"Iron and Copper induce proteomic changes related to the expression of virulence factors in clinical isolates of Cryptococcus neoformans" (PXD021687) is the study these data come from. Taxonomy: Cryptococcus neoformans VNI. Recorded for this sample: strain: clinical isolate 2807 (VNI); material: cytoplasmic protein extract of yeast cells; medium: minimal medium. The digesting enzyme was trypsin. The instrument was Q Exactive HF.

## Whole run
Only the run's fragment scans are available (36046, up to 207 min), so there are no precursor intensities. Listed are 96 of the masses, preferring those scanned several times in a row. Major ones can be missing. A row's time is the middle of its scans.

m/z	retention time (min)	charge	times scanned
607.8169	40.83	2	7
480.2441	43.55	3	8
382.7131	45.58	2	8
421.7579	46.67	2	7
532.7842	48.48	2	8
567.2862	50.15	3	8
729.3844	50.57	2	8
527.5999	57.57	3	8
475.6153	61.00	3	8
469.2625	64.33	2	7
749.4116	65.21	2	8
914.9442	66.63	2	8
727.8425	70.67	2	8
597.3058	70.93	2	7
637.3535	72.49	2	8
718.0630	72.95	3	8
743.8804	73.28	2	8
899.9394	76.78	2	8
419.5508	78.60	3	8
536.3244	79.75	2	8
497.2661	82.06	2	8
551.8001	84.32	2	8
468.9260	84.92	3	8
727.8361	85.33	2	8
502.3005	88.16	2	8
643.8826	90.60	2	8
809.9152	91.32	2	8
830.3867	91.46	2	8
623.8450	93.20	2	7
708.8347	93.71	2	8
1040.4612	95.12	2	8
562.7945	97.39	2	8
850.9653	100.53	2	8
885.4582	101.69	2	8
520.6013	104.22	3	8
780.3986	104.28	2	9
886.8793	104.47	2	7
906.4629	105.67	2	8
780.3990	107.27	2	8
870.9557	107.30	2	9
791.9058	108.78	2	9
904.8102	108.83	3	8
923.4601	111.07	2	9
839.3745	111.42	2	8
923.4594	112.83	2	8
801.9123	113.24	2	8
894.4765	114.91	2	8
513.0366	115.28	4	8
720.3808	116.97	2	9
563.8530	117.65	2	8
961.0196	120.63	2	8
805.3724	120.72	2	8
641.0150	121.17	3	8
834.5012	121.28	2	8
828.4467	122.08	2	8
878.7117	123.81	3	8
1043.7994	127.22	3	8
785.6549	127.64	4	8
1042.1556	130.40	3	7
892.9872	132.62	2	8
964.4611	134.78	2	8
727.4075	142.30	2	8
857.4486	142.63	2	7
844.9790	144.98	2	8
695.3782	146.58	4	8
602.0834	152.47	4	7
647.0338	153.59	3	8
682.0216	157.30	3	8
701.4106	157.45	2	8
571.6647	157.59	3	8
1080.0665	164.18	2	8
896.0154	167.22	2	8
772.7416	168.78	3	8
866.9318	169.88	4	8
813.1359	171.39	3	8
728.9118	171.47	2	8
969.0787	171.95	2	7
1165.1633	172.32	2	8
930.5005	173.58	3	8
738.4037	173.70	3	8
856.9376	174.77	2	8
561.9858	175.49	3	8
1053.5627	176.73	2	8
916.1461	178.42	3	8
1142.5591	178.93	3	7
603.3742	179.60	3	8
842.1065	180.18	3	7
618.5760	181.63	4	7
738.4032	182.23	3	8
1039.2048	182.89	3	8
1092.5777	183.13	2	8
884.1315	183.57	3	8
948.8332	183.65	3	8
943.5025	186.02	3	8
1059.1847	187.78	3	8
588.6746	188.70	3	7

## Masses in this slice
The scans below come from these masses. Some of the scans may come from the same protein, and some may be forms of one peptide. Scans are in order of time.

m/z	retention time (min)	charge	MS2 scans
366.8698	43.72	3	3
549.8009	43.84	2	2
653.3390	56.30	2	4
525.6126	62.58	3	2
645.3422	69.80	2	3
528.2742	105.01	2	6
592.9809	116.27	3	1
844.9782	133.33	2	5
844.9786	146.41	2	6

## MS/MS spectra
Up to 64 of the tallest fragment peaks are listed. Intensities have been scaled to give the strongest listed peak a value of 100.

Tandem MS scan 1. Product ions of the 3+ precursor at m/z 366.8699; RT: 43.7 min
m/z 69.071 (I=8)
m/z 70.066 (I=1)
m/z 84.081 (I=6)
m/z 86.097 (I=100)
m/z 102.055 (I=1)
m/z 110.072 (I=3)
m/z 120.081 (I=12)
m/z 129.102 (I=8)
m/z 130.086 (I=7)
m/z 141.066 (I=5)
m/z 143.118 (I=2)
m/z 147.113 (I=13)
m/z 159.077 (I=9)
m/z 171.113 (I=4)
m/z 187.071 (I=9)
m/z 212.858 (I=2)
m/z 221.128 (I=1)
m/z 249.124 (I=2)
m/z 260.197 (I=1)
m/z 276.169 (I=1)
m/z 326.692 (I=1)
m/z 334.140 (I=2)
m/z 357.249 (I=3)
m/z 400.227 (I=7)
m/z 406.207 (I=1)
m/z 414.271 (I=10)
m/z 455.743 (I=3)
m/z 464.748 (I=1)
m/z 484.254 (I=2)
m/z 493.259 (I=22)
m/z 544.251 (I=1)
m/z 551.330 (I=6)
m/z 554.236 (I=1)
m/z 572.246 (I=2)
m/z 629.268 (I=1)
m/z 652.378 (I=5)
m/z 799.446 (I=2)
Fragment annotation: 147.113 [y1] | 260.197 [y2] | 357.249 [y3] | 414.271 [y4] | 551.330 [y5] | 276.169 [y5++] | 652.378 [y6] | 326.692 [y6++] | 799.446 [y7] | 400.227 [y7++] | 464.748 [y8++] | 493.259 [y9++] | 171.113 [b2] | 129.102 [y1-H2O] | 130.086 [y1-NH3] | 455.743 [y8-H2O++] | 484.254 [y9-H2O++] | 143.118 [a2] | 159.077 [GE-CO internal] | 187.071 [GE internal] | 221.128 [FT-CO internal] | 249.124 [FT internal] | 334.140 [GEF internal] | 70.066 [imm(P)] | 84.081 [imm(K-NH3)] | 86.097 [imm(L/I)] | 102.055 [imm(E)] | 110.072 [imm(H)] | 120.081 [imm(F)]
Leading candidate: IGEFTHGPLK (confidence 99%)
From: phosphoglucomutase (alpha-D-glucose-1,6-bisphosphate-dependent) (CNAG_06313, J9W313)

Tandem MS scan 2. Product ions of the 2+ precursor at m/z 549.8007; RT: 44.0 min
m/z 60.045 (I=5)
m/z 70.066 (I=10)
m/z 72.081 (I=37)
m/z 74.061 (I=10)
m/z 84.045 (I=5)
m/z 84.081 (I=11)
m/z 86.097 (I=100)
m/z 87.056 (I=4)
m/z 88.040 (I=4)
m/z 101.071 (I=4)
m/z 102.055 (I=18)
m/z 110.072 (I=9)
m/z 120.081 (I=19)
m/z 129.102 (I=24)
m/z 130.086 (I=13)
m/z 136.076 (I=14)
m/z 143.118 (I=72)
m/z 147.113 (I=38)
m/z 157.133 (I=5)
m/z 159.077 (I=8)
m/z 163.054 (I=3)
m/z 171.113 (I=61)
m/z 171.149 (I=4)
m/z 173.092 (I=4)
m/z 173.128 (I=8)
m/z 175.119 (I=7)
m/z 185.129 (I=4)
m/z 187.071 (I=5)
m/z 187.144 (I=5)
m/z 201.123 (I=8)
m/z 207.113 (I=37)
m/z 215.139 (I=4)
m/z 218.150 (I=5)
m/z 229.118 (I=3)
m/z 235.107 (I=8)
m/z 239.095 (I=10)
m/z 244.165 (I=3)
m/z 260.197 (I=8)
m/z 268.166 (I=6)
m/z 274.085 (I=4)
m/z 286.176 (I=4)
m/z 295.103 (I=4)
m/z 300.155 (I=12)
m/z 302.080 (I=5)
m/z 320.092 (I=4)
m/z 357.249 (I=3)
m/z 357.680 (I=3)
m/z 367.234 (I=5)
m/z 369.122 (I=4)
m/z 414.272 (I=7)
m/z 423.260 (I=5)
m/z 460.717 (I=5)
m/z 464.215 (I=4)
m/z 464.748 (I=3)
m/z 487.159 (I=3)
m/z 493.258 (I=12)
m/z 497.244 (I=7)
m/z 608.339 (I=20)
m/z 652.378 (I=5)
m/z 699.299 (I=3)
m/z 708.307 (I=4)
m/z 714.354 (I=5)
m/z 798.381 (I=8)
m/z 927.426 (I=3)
Same neutral mass as scan 1, in a different charge state and at about the same time. Shared peaks include that scan's b2, y1, y2, y3, y4, y6, y8++ and y9++.
Fragment annotation: 147.113 [y1] | 260.197 [y2] | 357.249 [y3] | 414.272 [y4] | 652.378 [y6] | 464.748 [y8++] | 493.258 [y9++] | 171.113 [b2] | 300.155 [b3] | 129.102 [y1-H2O] | 130.086 [y1-NH3] | 143.118 [a2] | 159.077 [GE-CO internal] | 187.071 [GE internal] | 268.166 [GPL internal] | 70.066 [imm(P)] | 74.061 [imm(T)] | 84.045 [imm(E-H2O)] | 84.081 [imm(K-NH3)] | 86.097 [imm(L/I)] | 102.055 [imm(E)] | 110.072 [imm(H)] | 120.081 [imm(F)]
Leading candidate: IGEFTHGPLK (confidence 99%)
From: phosphoglucomutase (alpha-D-glucose-1,6-bisphosphate-dependent) (CNAG_06313, J9W313)

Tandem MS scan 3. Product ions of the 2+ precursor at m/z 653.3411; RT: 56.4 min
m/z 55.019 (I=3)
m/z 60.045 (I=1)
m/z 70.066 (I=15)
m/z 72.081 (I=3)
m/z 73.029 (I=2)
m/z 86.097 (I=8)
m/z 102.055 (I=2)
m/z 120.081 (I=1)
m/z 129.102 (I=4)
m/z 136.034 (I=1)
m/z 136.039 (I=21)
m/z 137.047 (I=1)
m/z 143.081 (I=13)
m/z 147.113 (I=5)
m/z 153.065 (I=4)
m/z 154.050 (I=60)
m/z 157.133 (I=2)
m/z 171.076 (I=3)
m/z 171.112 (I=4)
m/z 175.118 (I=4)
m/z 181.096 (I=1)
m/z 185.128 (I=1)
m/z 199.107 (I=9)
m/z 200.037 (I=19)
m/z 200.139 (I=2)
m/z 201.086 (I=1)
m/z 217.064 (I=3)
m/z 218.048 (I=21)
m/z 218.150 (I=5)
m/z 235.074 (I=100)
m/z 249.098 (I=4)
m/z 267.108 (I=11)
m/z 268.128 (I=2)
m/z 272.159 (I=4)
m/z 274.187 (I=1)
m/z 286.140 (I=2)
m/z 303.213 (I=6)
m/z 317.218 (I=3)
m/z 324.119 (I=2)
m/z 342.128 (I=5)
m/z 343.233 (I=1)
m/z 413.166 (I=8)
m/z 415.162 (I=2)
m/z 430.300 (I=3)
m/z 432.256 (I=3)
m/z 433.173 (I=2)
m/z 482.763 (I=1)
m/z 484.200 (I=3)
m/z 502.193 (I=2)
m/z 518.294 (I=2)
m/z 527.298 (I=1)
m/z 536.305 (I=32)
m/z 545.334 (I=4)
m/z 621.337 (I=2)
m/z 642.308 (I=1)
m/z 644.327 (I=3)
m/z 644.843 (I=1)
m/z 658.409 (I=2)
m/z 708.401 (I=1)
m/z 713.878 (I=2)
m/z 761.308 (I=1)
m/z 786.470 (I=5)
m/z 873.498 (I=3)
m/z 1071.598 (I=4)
Fragment annotation: 147.113 [y1] | 218.150 [y2] | 317.218 [y3] | 430.300 [y4] | 545.334 [y5] | 658.409 [y6] | 786.470 [y8] | 873.498 [y9] | 1071.598 [y11] | 536.305 [y11++] | 235.074 [b2] | 433.173 [b4] | 129.102 [y1-H2O] | 200.139 [y2-H2O] | 527.298 [y11-H2O++] | 171.076 [b2-CH4SO] | 217.064 [b2-H2O] | 268.128 [b3-CH4SO] | 415.162 [b4-H2O] | 502.193 [b5-H2O] | 60.045 [a1] | 621.337 [precursor-CH4SO++] | 644.327 [precursor-H2O++] | 157.133 [AI-CO internal] | 171.112 [VA internal] | 181.096 [PT-H2O internal] | 185.128 [AI internal] | 199.107 [PT internal] | 286.140 [PTS internal] | 70.066 [imm(P)] | 72.081 [imm(V)] | 86.097 [imm(L/I)]
Leading candidate: SM[+15.9949]PTSGAIDIVAK (confidence 99%)
From: phosphoglucomutase (alpha-D-glucose-1,6-bisphosphate-dependent) (CNAG_06313, J9W313)

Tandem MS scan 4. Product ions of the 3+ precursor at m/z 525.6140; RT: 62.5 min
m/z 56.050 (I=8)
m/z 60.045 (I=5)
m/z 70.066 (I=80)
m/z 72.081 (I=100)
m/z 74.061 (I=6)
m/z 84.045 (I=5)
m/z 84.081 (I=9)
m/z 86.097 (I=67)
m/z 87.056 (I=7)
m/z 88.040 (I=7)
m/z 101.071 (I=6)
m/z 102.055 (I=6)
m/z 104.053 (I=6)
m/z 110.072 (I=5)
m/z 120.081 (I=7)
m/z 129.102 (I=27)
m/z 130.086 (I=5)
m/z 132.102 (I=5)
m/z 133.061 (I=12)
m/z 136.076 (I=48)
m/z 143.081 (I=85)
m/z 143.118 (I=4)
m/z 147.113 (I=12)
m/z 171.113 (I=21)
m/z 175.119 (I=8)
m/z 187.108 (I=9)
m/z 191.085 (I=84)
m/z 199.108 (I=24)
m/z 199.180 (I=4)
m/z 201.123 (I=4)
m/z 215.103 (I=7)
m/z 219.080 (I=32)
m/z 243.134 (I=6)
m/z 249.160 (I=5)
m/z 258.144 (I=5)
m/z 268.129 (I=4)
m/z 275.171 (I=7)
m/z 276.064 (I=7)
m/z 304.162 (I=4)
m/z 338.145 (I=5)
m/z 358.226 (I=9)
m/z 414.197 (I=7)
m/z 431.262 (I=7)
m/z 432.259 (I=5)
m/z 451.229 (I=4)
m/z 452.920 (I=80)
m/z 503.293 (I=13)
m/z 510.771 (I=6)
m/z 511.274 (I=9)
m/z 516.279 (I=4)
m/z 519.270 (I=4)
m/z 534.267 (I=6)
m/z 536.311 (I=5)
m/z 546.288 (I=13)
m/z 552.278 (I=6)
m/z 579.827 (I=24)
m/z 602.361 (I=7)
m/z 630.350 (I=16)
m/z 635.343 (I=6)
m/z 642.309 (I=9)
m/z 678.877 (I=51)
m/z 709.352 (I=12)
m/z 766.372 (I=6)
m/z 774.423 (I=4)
Fragment annotation: 175.119 [y1] | 304.162 [y2] | 432.259 [y3] | 503.293 [y4] | 602.361 [y5] | 358.226 [y6++] | 536.311 [y10++] | 579.827 [y11++] | 630.350 [y12++] | 678.877 [y13++] | 452.920 [y13+++] | 219.080 [b2] | 60.045 [a1] | 191.085 [a2] | 143.118 [VA-CO internal] | 171.113 [VA internal] | 199.108 [PT internal] | 258.144 [KE internal] | 414.197 [PTSGA internal] | 70.066 [imm(P)] | 72.081 [imm(V)] | 74.061 [imm(T)] | 84.045 [imm(E-H2O)] | 84.081 [imm(K-NH3)] | 86.097 [imm(L/I)] | 88.040 [imm(D)] | 102.055 [imm(E)] | 104.053 [imm(M)]
Leading candidate: SMPTSGAIDIVAKER (confidence 99%)
From: phosphoglucomutase (alpha-D-glucose-1,6-bisphosphate-dependent) (CNAG_06313, J9W313)

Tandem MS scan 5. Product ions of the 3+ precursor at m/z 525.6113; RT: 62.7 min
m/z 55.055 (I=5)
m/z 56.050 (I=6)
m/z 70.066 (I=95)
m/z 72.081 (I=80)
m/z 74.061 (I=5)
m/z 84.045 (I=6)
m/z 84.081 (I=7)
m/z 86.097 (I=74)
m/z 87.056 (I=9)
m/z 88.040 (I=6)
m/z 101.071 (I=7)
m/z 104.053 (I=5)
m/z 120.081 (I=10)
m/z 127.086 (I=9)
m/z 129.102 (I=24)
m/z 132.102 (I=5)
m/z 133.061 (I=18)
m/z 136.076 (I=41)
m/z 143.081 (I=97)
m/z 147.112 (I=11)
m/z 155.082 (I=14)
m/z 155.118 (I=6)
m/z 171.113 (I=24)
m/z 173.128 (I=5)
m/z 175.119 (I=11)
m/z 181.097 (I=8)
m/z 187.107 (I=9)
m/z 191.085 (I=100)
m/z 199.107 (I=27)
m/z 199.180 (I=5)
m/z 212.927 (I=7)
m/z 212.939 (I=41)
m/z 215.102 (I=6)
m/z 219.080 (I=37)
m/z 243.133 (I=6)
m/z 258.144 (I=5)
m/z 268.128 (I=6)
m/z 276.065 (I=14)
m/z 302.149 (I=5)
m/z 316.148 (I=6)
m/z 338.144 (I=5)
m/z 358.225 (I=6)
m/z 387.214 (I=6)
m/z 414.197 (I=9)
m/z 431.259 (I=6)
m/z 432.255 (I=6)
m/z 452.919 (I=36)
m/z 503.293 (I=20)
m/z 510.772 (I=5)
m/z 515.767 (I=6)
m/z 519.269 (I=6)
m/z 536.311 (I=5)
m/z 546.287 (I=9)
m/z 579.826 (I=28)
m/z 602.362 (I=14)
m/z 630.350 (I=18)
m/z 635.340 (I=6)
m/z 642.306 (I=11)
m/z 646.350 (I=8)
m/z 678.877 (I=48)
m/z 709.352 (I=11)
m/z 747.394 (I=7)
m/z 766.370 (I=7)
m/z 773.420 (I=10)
The same precursor as scan 4 and at about the same time. The peaks in common include that scan's y4, y5, y6++, y10++, y11++, y12++, y13++ and y13+++.
Fragment annotation: 175.119 [y1] | 432.255 [y3] | 503.293 [y4] | 602.362 [y5] | 358.225 [y6++] | 536.311 [y10++] | 579.826 [y11++] | 630.350 [y12++] | 678.877 [y13++] | 452.919 [y13+++] | 219.080 [b2] | 191.085 [a2] | 171.113 [VA internal] | 181.097 [PT-H2O internal] | 199.107 [PT internal] | 258.144 [KE internal] | 414.197 [PTSGA internal] | 70.066 [imm(P)] | 72.081 [imm(V)] | 74.061 [imm(T)] | 84.045 [imm(E-H2O)] | 84.081 [imm(K-NH3)] | 86.097 [imm(L/I)] | 88.040 [imm(D)] | 104.053 [imm(M)]
Leading candidate: SMPTSGAIDIVAKER (confidence 99%)
From: phosphoglucomutase (alpha-D-glucose-1,6-bisphosphate-dependent) (CNAG_06313, J9W313)

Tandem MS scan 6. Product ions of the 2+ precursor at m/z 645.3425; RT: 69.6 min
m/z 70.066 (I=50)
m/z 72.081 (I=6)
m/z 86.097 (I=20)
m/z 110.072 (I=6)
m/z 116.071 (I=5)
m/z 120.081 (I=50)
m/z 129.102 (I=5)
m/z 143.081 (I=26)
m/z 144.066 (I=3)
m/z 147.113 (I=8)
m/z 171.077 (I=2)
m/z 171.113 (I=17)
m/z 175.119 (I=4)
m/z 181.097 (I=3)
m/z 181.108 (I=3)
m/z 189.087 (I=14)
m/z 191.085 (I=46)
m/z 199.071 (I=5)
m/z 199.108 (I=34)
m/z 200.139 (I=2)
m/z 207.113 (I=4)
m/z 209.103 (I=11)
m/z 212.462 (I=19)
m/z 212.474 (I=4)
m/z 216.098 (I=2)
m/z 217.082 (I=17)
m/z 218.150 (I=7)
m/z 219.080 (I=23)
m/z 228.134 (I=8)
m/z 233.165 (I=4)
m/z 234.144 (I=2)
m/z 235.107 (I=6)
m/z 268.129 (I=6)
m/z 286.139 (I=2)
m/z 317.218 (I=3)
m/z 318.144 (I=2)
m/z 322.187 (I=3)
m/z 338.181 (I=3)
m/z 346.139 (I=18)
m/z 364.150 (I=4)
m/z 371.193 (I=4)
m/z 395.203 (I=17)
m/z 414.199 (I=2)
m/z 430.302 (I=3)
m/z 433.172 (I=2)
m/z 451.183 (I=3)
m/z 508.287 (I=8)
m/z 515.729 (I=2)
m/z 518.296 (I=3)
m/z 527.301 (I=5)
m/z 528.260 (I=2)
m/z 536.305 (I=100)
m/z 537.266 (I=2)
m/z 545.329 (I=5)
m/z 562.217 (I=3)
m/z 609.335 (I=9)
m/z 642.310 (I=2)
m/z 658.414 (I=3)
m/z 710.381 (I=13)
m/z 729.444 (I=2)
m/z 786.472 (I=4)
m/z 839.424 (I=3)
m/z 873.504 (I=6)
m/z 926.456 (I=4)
Relative to scan 3, this peptide measures about 16.00 Da lighter. Shared peaks include that scan's y2, y3, y4, y5, y6, y8, y9 and y11++. Shifted by that mass: scan 3's b2 to 219.080.
Fragment annotation: 147.113 [y1] | 218.150 [y2] | 317.218 [y3] | 430.302 [y4] | 545.329 [y5] | 658.414 [y6] | 729.444 [y7] | 786.472 [y8] | 873.504 [y9] | 536.305 [y11++] | 219.080 [b2] | 129.102 [y1-H2O] | 200.139 [y2-H2O] | 527.301 [y11-H2O++] | 191.085 [a2] | 171.077 [TS-H2O internal] | 171.113 [VA internal] | 181.097 [PT-H2O internal] | 189.087 [TS internal] | 199.108 [PT internal] | 216.098 [SGA internal] | 268.129 [PTS-H2O internal] | 286.139 [PTS internal] | 414.199 [PTSGA internal] | 70.066 [imm(P)] | 72.081 [imm(V)] | 86.097 [imm(L/I)]
Leading candidate: SMPTSGAIDIVAK (confidence 99%)
From: phosphoglucomutase (alpha-D-glucose-1,6-bisphosphate-dependent) (CNAG_06313, J9W313)
Probably co-isolated: DTFSETTIGYR (2+, m/z 645.30): 175.119 [y1] | 217.082 [b2] | 338.181 [y2] | 364.150 [b3] | 395.203 [y3] | 451.183 [b4] | 508.287 [y4] | 609.335 [y5] | 710.381 [y6] | 839.424 [y7] | 926.456 [y8]

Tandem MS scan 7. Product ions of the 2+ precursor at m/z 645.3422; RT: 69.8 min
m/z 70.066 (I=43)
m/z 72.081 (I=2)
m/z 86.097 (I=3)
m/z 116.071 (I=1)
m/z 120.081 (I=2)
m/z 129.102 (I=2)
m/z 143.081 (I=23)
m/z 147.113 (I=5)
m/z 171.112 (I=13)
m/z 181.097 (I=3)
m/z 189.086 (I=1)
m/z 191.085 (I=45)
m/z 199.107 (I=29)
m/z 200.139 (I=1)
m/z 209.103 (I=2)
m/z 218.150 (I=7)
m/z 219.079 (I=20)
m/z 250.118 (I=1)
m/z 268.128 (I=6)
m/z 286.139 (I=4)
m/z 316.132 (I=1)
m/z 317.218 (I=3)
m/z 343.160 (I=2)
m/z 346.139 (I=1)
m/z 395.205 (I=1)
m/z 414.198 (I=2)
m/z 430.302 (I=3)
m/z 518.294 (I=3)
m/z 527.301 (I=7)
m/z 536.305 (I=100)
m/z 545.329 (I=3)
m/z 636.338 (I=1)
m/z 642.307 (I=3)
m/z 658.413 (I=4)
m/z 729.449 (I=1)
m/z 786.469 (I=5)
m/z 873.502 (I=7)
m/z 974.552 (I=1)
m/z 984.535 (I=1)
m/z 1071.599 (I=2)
The same precursor as scan 6 and at about the same time. Recurring here: that scan's y3, y4, y5, y6, y7, y8, y9 and y11++.
Fragment annotation: 147.113 [y1] | 218.150 [y2] | 317.218 [y3] | 430.302 [y4] | 545.329 [y5] | 658.413 [y6] | 729.449 [y7] | 786.469 [y8] | 873.502 [y9] | 974.552 [y10] | 1071.599 [y11] | 536.305 [y11++] | 219.079 [b2] | 316.132 [b3] | 129.102 [y1-H2O] | 200.139 [y2-H2O] | 527.301 [y11-H2O++] | 191.085 [a2] | 636.338 [precursor-H2O++] | 171.112 [VA internal] | 181.097 [PT-H2O internal] | 189.086 [TS internal] | 199.107 [PT internal] | 268.128 [PTS-H2O internal] | 286.139 [PTS internal] | 343.160 [PTSG internal] | 414.198 [PTSGA internal] | 70.066 [imm(P)] | 72.081 [imm(V)] | 86.097 [imm(L/I)]
Leading candidate: SMPTSGAIDIVAK (confidence 99%)
From: phosphoglucomutase (alpha-D-glucose-1,6-bisphosphate-dependent) (CNAG_06313, J9W313)

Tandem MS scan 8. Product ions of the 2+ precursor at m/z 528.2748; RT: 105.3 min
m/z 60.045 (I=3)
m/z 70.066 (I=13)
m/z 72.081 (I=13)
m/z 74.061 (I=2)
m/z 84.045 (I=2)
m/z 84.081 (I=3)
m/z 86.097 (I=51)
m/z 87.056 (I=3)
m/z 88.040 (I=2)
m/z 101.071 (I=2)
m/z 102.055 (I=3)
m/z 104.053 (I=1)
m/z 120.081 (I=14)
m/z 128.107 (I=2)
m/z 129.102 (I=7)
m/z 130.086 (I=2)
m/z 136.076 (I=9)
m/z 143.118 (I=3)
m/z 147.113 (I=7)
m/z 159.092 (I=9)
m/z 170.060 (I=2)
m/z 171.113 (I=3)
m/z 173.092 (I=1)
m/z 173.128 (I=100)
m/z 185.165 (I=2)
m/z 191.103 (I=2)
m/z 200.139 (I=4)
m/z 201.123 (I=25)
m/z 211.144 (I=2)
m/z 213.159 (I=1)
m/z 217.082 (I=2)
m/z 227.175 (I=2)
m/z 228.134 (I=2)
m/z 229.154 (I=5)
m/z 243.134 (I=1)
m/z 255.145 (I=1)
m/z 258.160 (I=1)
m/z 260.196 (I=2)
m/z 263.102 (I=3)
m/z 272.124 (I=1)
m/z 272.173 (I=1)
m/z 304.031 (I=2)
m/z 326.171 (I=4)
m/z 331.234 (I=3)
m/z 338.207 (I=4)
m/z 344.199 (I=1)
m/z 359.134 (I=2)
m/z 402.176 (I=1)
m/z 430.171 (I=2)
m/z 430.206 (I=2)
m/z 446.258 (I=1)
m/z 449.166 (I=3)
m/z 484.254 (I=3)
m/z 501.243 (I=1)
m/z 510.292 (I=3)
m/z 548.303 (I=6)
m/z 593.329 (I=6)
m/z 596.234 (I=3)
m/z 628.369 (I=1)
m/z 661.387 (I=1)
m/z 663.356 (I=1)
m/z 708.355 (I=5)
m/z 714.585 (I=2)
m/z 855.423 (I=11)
Fragment annotation: 147.113 [y1] | 260.196 [y2] | 331.234 [y3] | 446.258 [y4] | 593.329 [y5] | 708.355 [y6] | 855.423 [y7] | 201.123 [b2] | 129.102 [y1-H2O] | 130.086 [y1-NH3] | 60.045 [a1] | 173.128 [a2] | 263.102 [FD internal] | 449.166 [DFDA internal] | 84.081 [imm(K-NH3)] | 86.097 [imm(L/I)] | 88.040 [imm(D)] | 120.081 [imm(F)]
Leading candidate: SIFDFDAIK (confidence 99%)
From: phosphoglucomutase (alpha-D-glucose-1,6-bisphosphate-dependent) (CNAG_06313, J9W313)

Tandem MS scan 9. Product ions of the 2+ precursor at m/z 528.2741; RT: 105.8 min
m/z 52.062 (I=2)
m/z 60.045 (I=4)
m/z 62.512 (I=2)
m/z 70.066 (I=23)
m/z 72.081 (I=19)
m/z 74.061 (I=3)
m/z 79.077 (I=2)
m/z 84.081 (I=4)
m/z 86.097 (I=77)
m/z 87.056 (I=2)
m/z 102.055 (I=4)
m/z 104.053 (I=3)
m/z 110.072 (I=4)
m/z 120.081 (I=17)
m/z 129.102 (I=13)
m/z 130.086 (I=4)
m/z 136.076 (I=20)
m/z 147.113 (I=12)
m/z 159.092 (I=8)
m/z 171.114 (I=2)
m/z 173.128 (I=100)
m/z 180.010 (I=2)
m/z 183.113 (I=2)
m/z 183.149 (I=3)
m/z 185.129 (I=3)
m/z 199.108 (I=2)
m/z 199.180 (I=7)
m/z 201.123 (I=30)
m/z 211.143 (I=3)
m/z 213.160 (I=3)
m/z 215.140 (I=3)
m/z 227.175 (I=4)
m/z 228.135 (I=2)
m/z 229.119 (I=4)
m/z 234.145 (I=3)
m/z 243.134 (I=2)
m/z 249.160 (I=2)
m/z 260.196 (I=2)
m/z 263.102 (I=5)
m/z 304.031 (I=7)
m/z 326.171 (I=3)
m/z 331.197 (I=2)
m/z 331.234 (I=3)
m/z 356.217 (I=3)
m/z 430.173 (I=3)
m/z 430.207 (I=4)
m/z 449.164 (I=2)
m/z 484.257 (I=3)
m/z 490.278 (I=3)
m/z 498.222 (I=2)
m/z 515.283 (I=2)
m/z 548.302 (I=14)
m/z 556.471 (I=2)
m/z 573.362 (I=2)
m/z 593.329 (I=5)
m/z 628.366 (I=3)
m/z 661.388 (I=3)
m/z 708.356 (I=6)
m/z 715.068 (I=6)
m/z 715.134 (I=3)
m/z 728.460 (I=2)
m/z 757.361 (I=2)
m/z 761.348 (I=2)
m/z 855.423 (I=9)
The same precursor as scan 8 and at about the same time. The peaks in common include scan 8's b2, y1, y2, y3, y5, y6 and y7.
Fragment annotation: 147.113 [y1] | 260.196 [y2] | 331.234 [y3] | 593.329 [y5] | 708.356 [y6] | 855.423 [y7] | 201.123 [b2] | 129.102 [y1-H2O] | 130.086 [y1-NH3] | 183.113 [b2-H2O] | 60.045 [a1] | 173.128 [a2] | 185.129 [AI internal] | 263.102 [FD internal] | 449.164 [DFDA internal] | 84.081 [imm(K-NH3)] | 86.097 [imm(L/I)] | 120.081 [imm(F)]
Leading candidate: SIFDFDAIK (confidence 99%)
From: phosphoglucomutase (alpha-D-glucose-1,6-bisphosphate-dependent) (CNAG_06313, J9W313)

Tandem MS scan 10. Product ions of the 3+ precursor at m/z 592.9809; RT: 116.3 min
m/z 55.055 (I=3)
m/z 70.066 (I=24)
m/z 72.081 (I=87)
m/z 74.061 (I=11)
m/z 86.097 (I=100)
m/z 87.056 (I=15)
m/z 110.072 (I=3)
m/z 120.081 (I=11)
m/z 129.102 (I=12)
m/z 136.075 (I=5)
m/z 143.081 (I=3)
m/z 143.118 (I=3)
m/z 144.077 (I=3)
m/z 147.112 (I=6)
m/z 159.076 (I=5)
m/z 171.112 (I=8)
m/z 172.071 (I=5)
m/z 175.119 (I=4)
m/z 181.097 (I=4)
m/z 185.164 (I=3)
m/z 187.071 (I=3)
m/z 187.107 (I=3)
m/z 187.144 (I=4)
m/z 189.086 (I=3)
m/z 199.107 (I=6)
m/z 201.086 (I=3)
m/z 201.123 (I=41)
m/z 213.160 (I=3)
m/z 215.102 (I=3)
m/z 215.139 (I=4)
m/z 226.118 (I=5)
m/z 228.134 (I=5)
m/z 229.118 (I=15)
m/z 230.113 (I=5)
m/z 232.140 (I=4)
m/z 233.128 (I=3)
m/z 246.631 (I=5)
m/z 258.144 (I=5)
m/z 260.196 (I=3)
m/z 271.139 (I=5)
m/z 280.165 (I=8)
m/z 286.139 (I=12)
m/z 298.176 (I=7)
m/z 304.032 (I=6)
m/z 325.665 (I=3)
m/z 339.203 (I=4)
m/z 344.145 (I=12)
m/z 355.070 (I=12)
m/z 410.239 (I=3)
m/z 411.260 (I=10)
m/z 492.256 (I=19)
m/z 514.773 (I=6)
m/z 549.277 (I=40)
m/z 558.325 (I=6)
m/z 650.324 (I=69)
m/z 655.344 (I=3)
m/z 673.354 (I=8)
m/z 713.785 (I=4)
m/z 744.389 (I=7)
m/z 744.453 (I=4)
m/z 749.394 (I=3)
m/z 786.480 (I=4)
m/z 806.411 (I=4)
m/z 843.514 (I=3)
Fragment annotation: 175.119 [y1] | 232.140 [y2] | 492.256 [y4] | 246.631 [y4++] | 549.277 [y5] | 650.324 [y6] | 325.665 [y6++] | 749.394 [y7] | 806.411 [y8] | 199.107 [b2] | 298.176 [b3] | 411.260 [b4] | 558.325 [b5] | 673.354 [b6] | 744.389 [b7] | 181.097 [b2-H2O] | 280.165 [b3-H2O] | 655.344 [b6-H2O] | 171.112 [a2] | 144.077 [NG-CO internal] | 159.076 [TG internal] | 172.071 [NG internal] | 185.164 [VL-CO internal] | 187.071 [DA internal] | 201.123 [TV internal] | 213.160 [VL internal] | 228.134 [LN internal] | 258.144 [GVT internal] | 271.139 [NGV internal] | 70.066 [imm(P)] | 72.081 [imm(V)] | 74.061 [imm(T)] | 86.097 [imm(L/I)] | 87.056 [imm(N)] | 120.081 [imm(F)] | 136.075 [imm(Y)]
Leading candidate: PTVLFDALNGVTGPYGR (confidence 99%)
From: phosphoglucomutase (alpha-D-glucose-1,6-bisphosphate-dependent) (CNAG_06313, J9W313)

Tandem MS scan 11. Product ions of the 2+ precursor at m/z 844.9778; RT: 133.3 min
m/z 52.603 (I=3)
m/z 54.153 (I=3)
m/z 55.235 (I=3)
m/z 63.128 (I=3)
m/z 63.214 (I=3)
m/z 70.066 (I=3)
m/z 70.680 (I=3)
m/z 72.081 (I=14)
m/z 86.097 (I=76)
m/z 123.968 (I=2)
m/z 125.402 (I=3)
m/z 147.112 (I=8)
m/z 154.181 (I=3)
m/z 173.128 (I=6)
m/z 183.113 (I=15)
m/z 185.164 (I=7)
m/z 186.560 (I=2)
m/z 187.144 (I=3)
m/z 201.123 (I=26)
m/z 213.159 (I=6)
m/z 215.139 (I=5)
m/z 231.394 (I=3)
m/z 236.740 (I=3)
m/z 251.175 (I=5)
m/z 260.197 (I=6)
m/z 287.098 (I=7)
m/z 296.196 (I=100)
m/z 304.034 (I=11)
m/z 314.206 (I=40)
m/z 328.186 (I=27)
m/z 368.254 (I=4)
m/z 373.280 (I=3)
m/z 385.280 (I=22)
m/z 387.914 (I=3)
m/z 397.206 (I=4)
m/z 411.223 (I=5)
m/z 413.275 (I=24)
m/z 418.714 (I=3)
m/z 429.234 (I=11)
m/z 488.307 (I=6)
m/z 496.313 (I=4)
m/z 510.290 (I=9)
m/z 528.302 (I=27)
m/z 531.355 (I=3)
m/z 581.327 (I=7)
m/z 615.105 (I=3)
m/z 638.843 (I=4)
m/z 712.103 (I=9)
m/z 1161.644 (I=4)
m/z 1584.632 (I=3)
Fragment annotation: 147.112 [y1] | 260.197 [y2] | 373.280 [y3] | 488.307 [y4] | 1161.644 [y10] | 581.327 [y10++] | 638.843 [y11++] | 201.123 [b2] | 314.206 [b3] | 413.275 [b4] | 528.302 [b5] | 183.113 [b2-H2O] | 296.196 [b3-H2O] | 510.290 [b5-H2O] | 173.128 [a2] | 385.280 [a4] | 185.164 [IV-CO internal] | 187.144 [TI-CO internal] | 213.159 [IV internal] | 215.139 [TI internal] | 328.186 [IVD internal] | 411.223 [VDPV internal] | 429.234 [TIVD internal] | 70.066 [imm(P)] | 72.081 [imm(V)] | 86.097 [imm(L/I)]
Leading candidate: VTIVDPVSNYIDLLK (confidence 99%)
From: phosphoglucomutase (alpha-D-glucose-1,6-bisphosphate-dependent) (CNAG_06313, J9W313)

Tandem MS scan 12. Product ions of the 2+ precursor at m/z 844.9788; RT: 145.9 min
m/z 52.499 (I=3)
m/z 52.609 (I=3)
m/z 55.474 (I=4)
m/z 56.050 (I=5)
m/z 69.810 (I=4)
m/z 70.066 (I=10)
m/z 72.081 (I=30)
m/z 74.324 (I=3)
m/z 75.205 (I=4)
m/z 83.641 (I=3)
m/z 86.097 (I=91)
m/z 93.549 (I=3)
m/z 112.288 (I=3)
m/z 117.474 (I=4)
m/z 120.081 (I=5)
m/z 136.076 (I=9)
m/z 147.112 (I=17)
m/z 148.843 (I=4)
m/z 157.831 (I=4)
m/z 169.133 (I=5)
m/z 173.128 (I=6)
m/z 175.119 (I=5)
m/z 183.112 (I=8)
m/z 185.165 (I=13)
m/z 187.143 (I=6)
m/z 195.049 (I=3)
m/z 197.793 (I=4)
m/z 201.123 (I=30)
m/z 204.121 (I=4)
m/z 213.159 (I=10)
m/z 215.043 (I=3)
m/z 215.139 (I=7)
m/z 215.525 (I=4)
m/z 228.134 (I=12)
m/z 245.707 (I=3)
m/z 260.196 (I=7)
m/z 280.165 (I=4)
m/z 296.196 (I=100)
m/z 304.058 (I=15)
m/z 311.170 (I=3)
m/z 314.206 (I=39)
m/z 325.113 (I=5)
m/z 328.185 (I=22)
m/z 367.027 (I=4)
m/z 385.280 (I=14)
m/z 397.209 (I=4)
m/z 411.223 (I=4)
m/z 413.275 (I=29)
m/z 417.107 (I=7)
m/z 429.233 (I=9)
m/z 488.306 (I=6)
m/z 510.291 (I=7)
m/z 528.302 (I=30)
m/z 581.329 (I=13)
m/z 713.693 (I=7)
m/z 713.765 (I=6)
Same precursor as scan 11, but 13 min later. The peaks in common include scan 11's b2, b3, b4, b5, y1, y2, y4 and y10++.
Fragment annotation: 147.112 [y1] | 260.196 [y2] | 488.306 [y4] | 581.329 [y10++] | 201.123 [b2] | 314.206 [b3] | 413.275 [b4] | 528.302 [b5] | 183.112 [b2-H2O] | 296.196 [b3-H2O] | 510.291 [b5-H2O] | 173.128 [a2] | 385.280 [a4] | 185.165 [IV-CO internal] | 187.143 [TI-CO internal] | 213.159 [IV internal] | 215.139 [TI internal] | 328.185 [IVD internal] | 411.223 [VDPV internal] | 429.233 [TIVD internal] | 70.066 [imm(P)] | 72.081 [imm(V)] | 86.097 [imm(L/I)] | 136.076 [imm(Y)]
Leading candidate: VTIVDPVSNYIDLLK (confidence 99%)
From: phosphoglucomutase (alpha-D-glucose-1,6-bisphosphate-dependent) (CNAG_06313, J9W313)

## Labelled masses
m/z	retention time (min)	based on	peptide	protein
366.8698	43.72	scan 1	IGEFTHGPLK	phosphoglucomutase (alpha-D-glucose-1,6-bisphosphate-dependent) (J9W313)
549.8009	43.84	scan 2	IGEFTHGPLK	phosphoglucomutase (alpha-D-glucose-1,6-bisphosphate-dependent) (J9W313)
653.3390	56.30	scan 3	SM[+15.9949]PTSGAIDIVAK	phosphoglucomutase (alpha-D-glucose-1,6-bisphosphate-dependent) (J9W313)
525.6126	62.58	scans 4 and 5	SMPTSGAIDIVAKER	phosphoglucomutase (alpha-D-glucose-1,6-bisphosphate-dependent) (J9W313)
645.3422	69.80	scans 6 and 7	SMPTSGAIDIVAK	phosphoglucomutase (alpha-D-glucose-1,6-bisphosphate-dependent) (J9W313)
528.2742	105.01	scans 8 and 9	SIFDFDAIK	phosphoglucomutase (alpha-D-glucose-1,6-bisphosphate-dependent) (J9W313)
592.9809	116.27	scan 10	PTVLFDALNGVTGPYGR	phosphoglucomutase (alpha-D-glucose-1,6-bisphosphate-dependent) (J9W313)
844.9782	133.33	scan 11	VTIVDPVSNYIDLLK	phosphoglucomutase (alpha-D-glucose-1,6-bisphosphate-dependent) (J9W313)
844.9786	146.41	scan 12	VTIVDPVSNYIDLLK	phosphoglucomutase (alpha-D-glucose-1,6-bisphosphate-dependent) (J9W313)

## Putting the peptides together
- Scans 1, 2, 3, 4, 5, 6, 7, 8, 9, 10, 11 and 12: 6 peptides of phosphoglucomutase (alpha-D-glucose-1,6-bisphosphate-dependent) (CNAG_06313, J9W313). These scans cover residues 168-201, 211-227 and 326-340 of its 561 residues.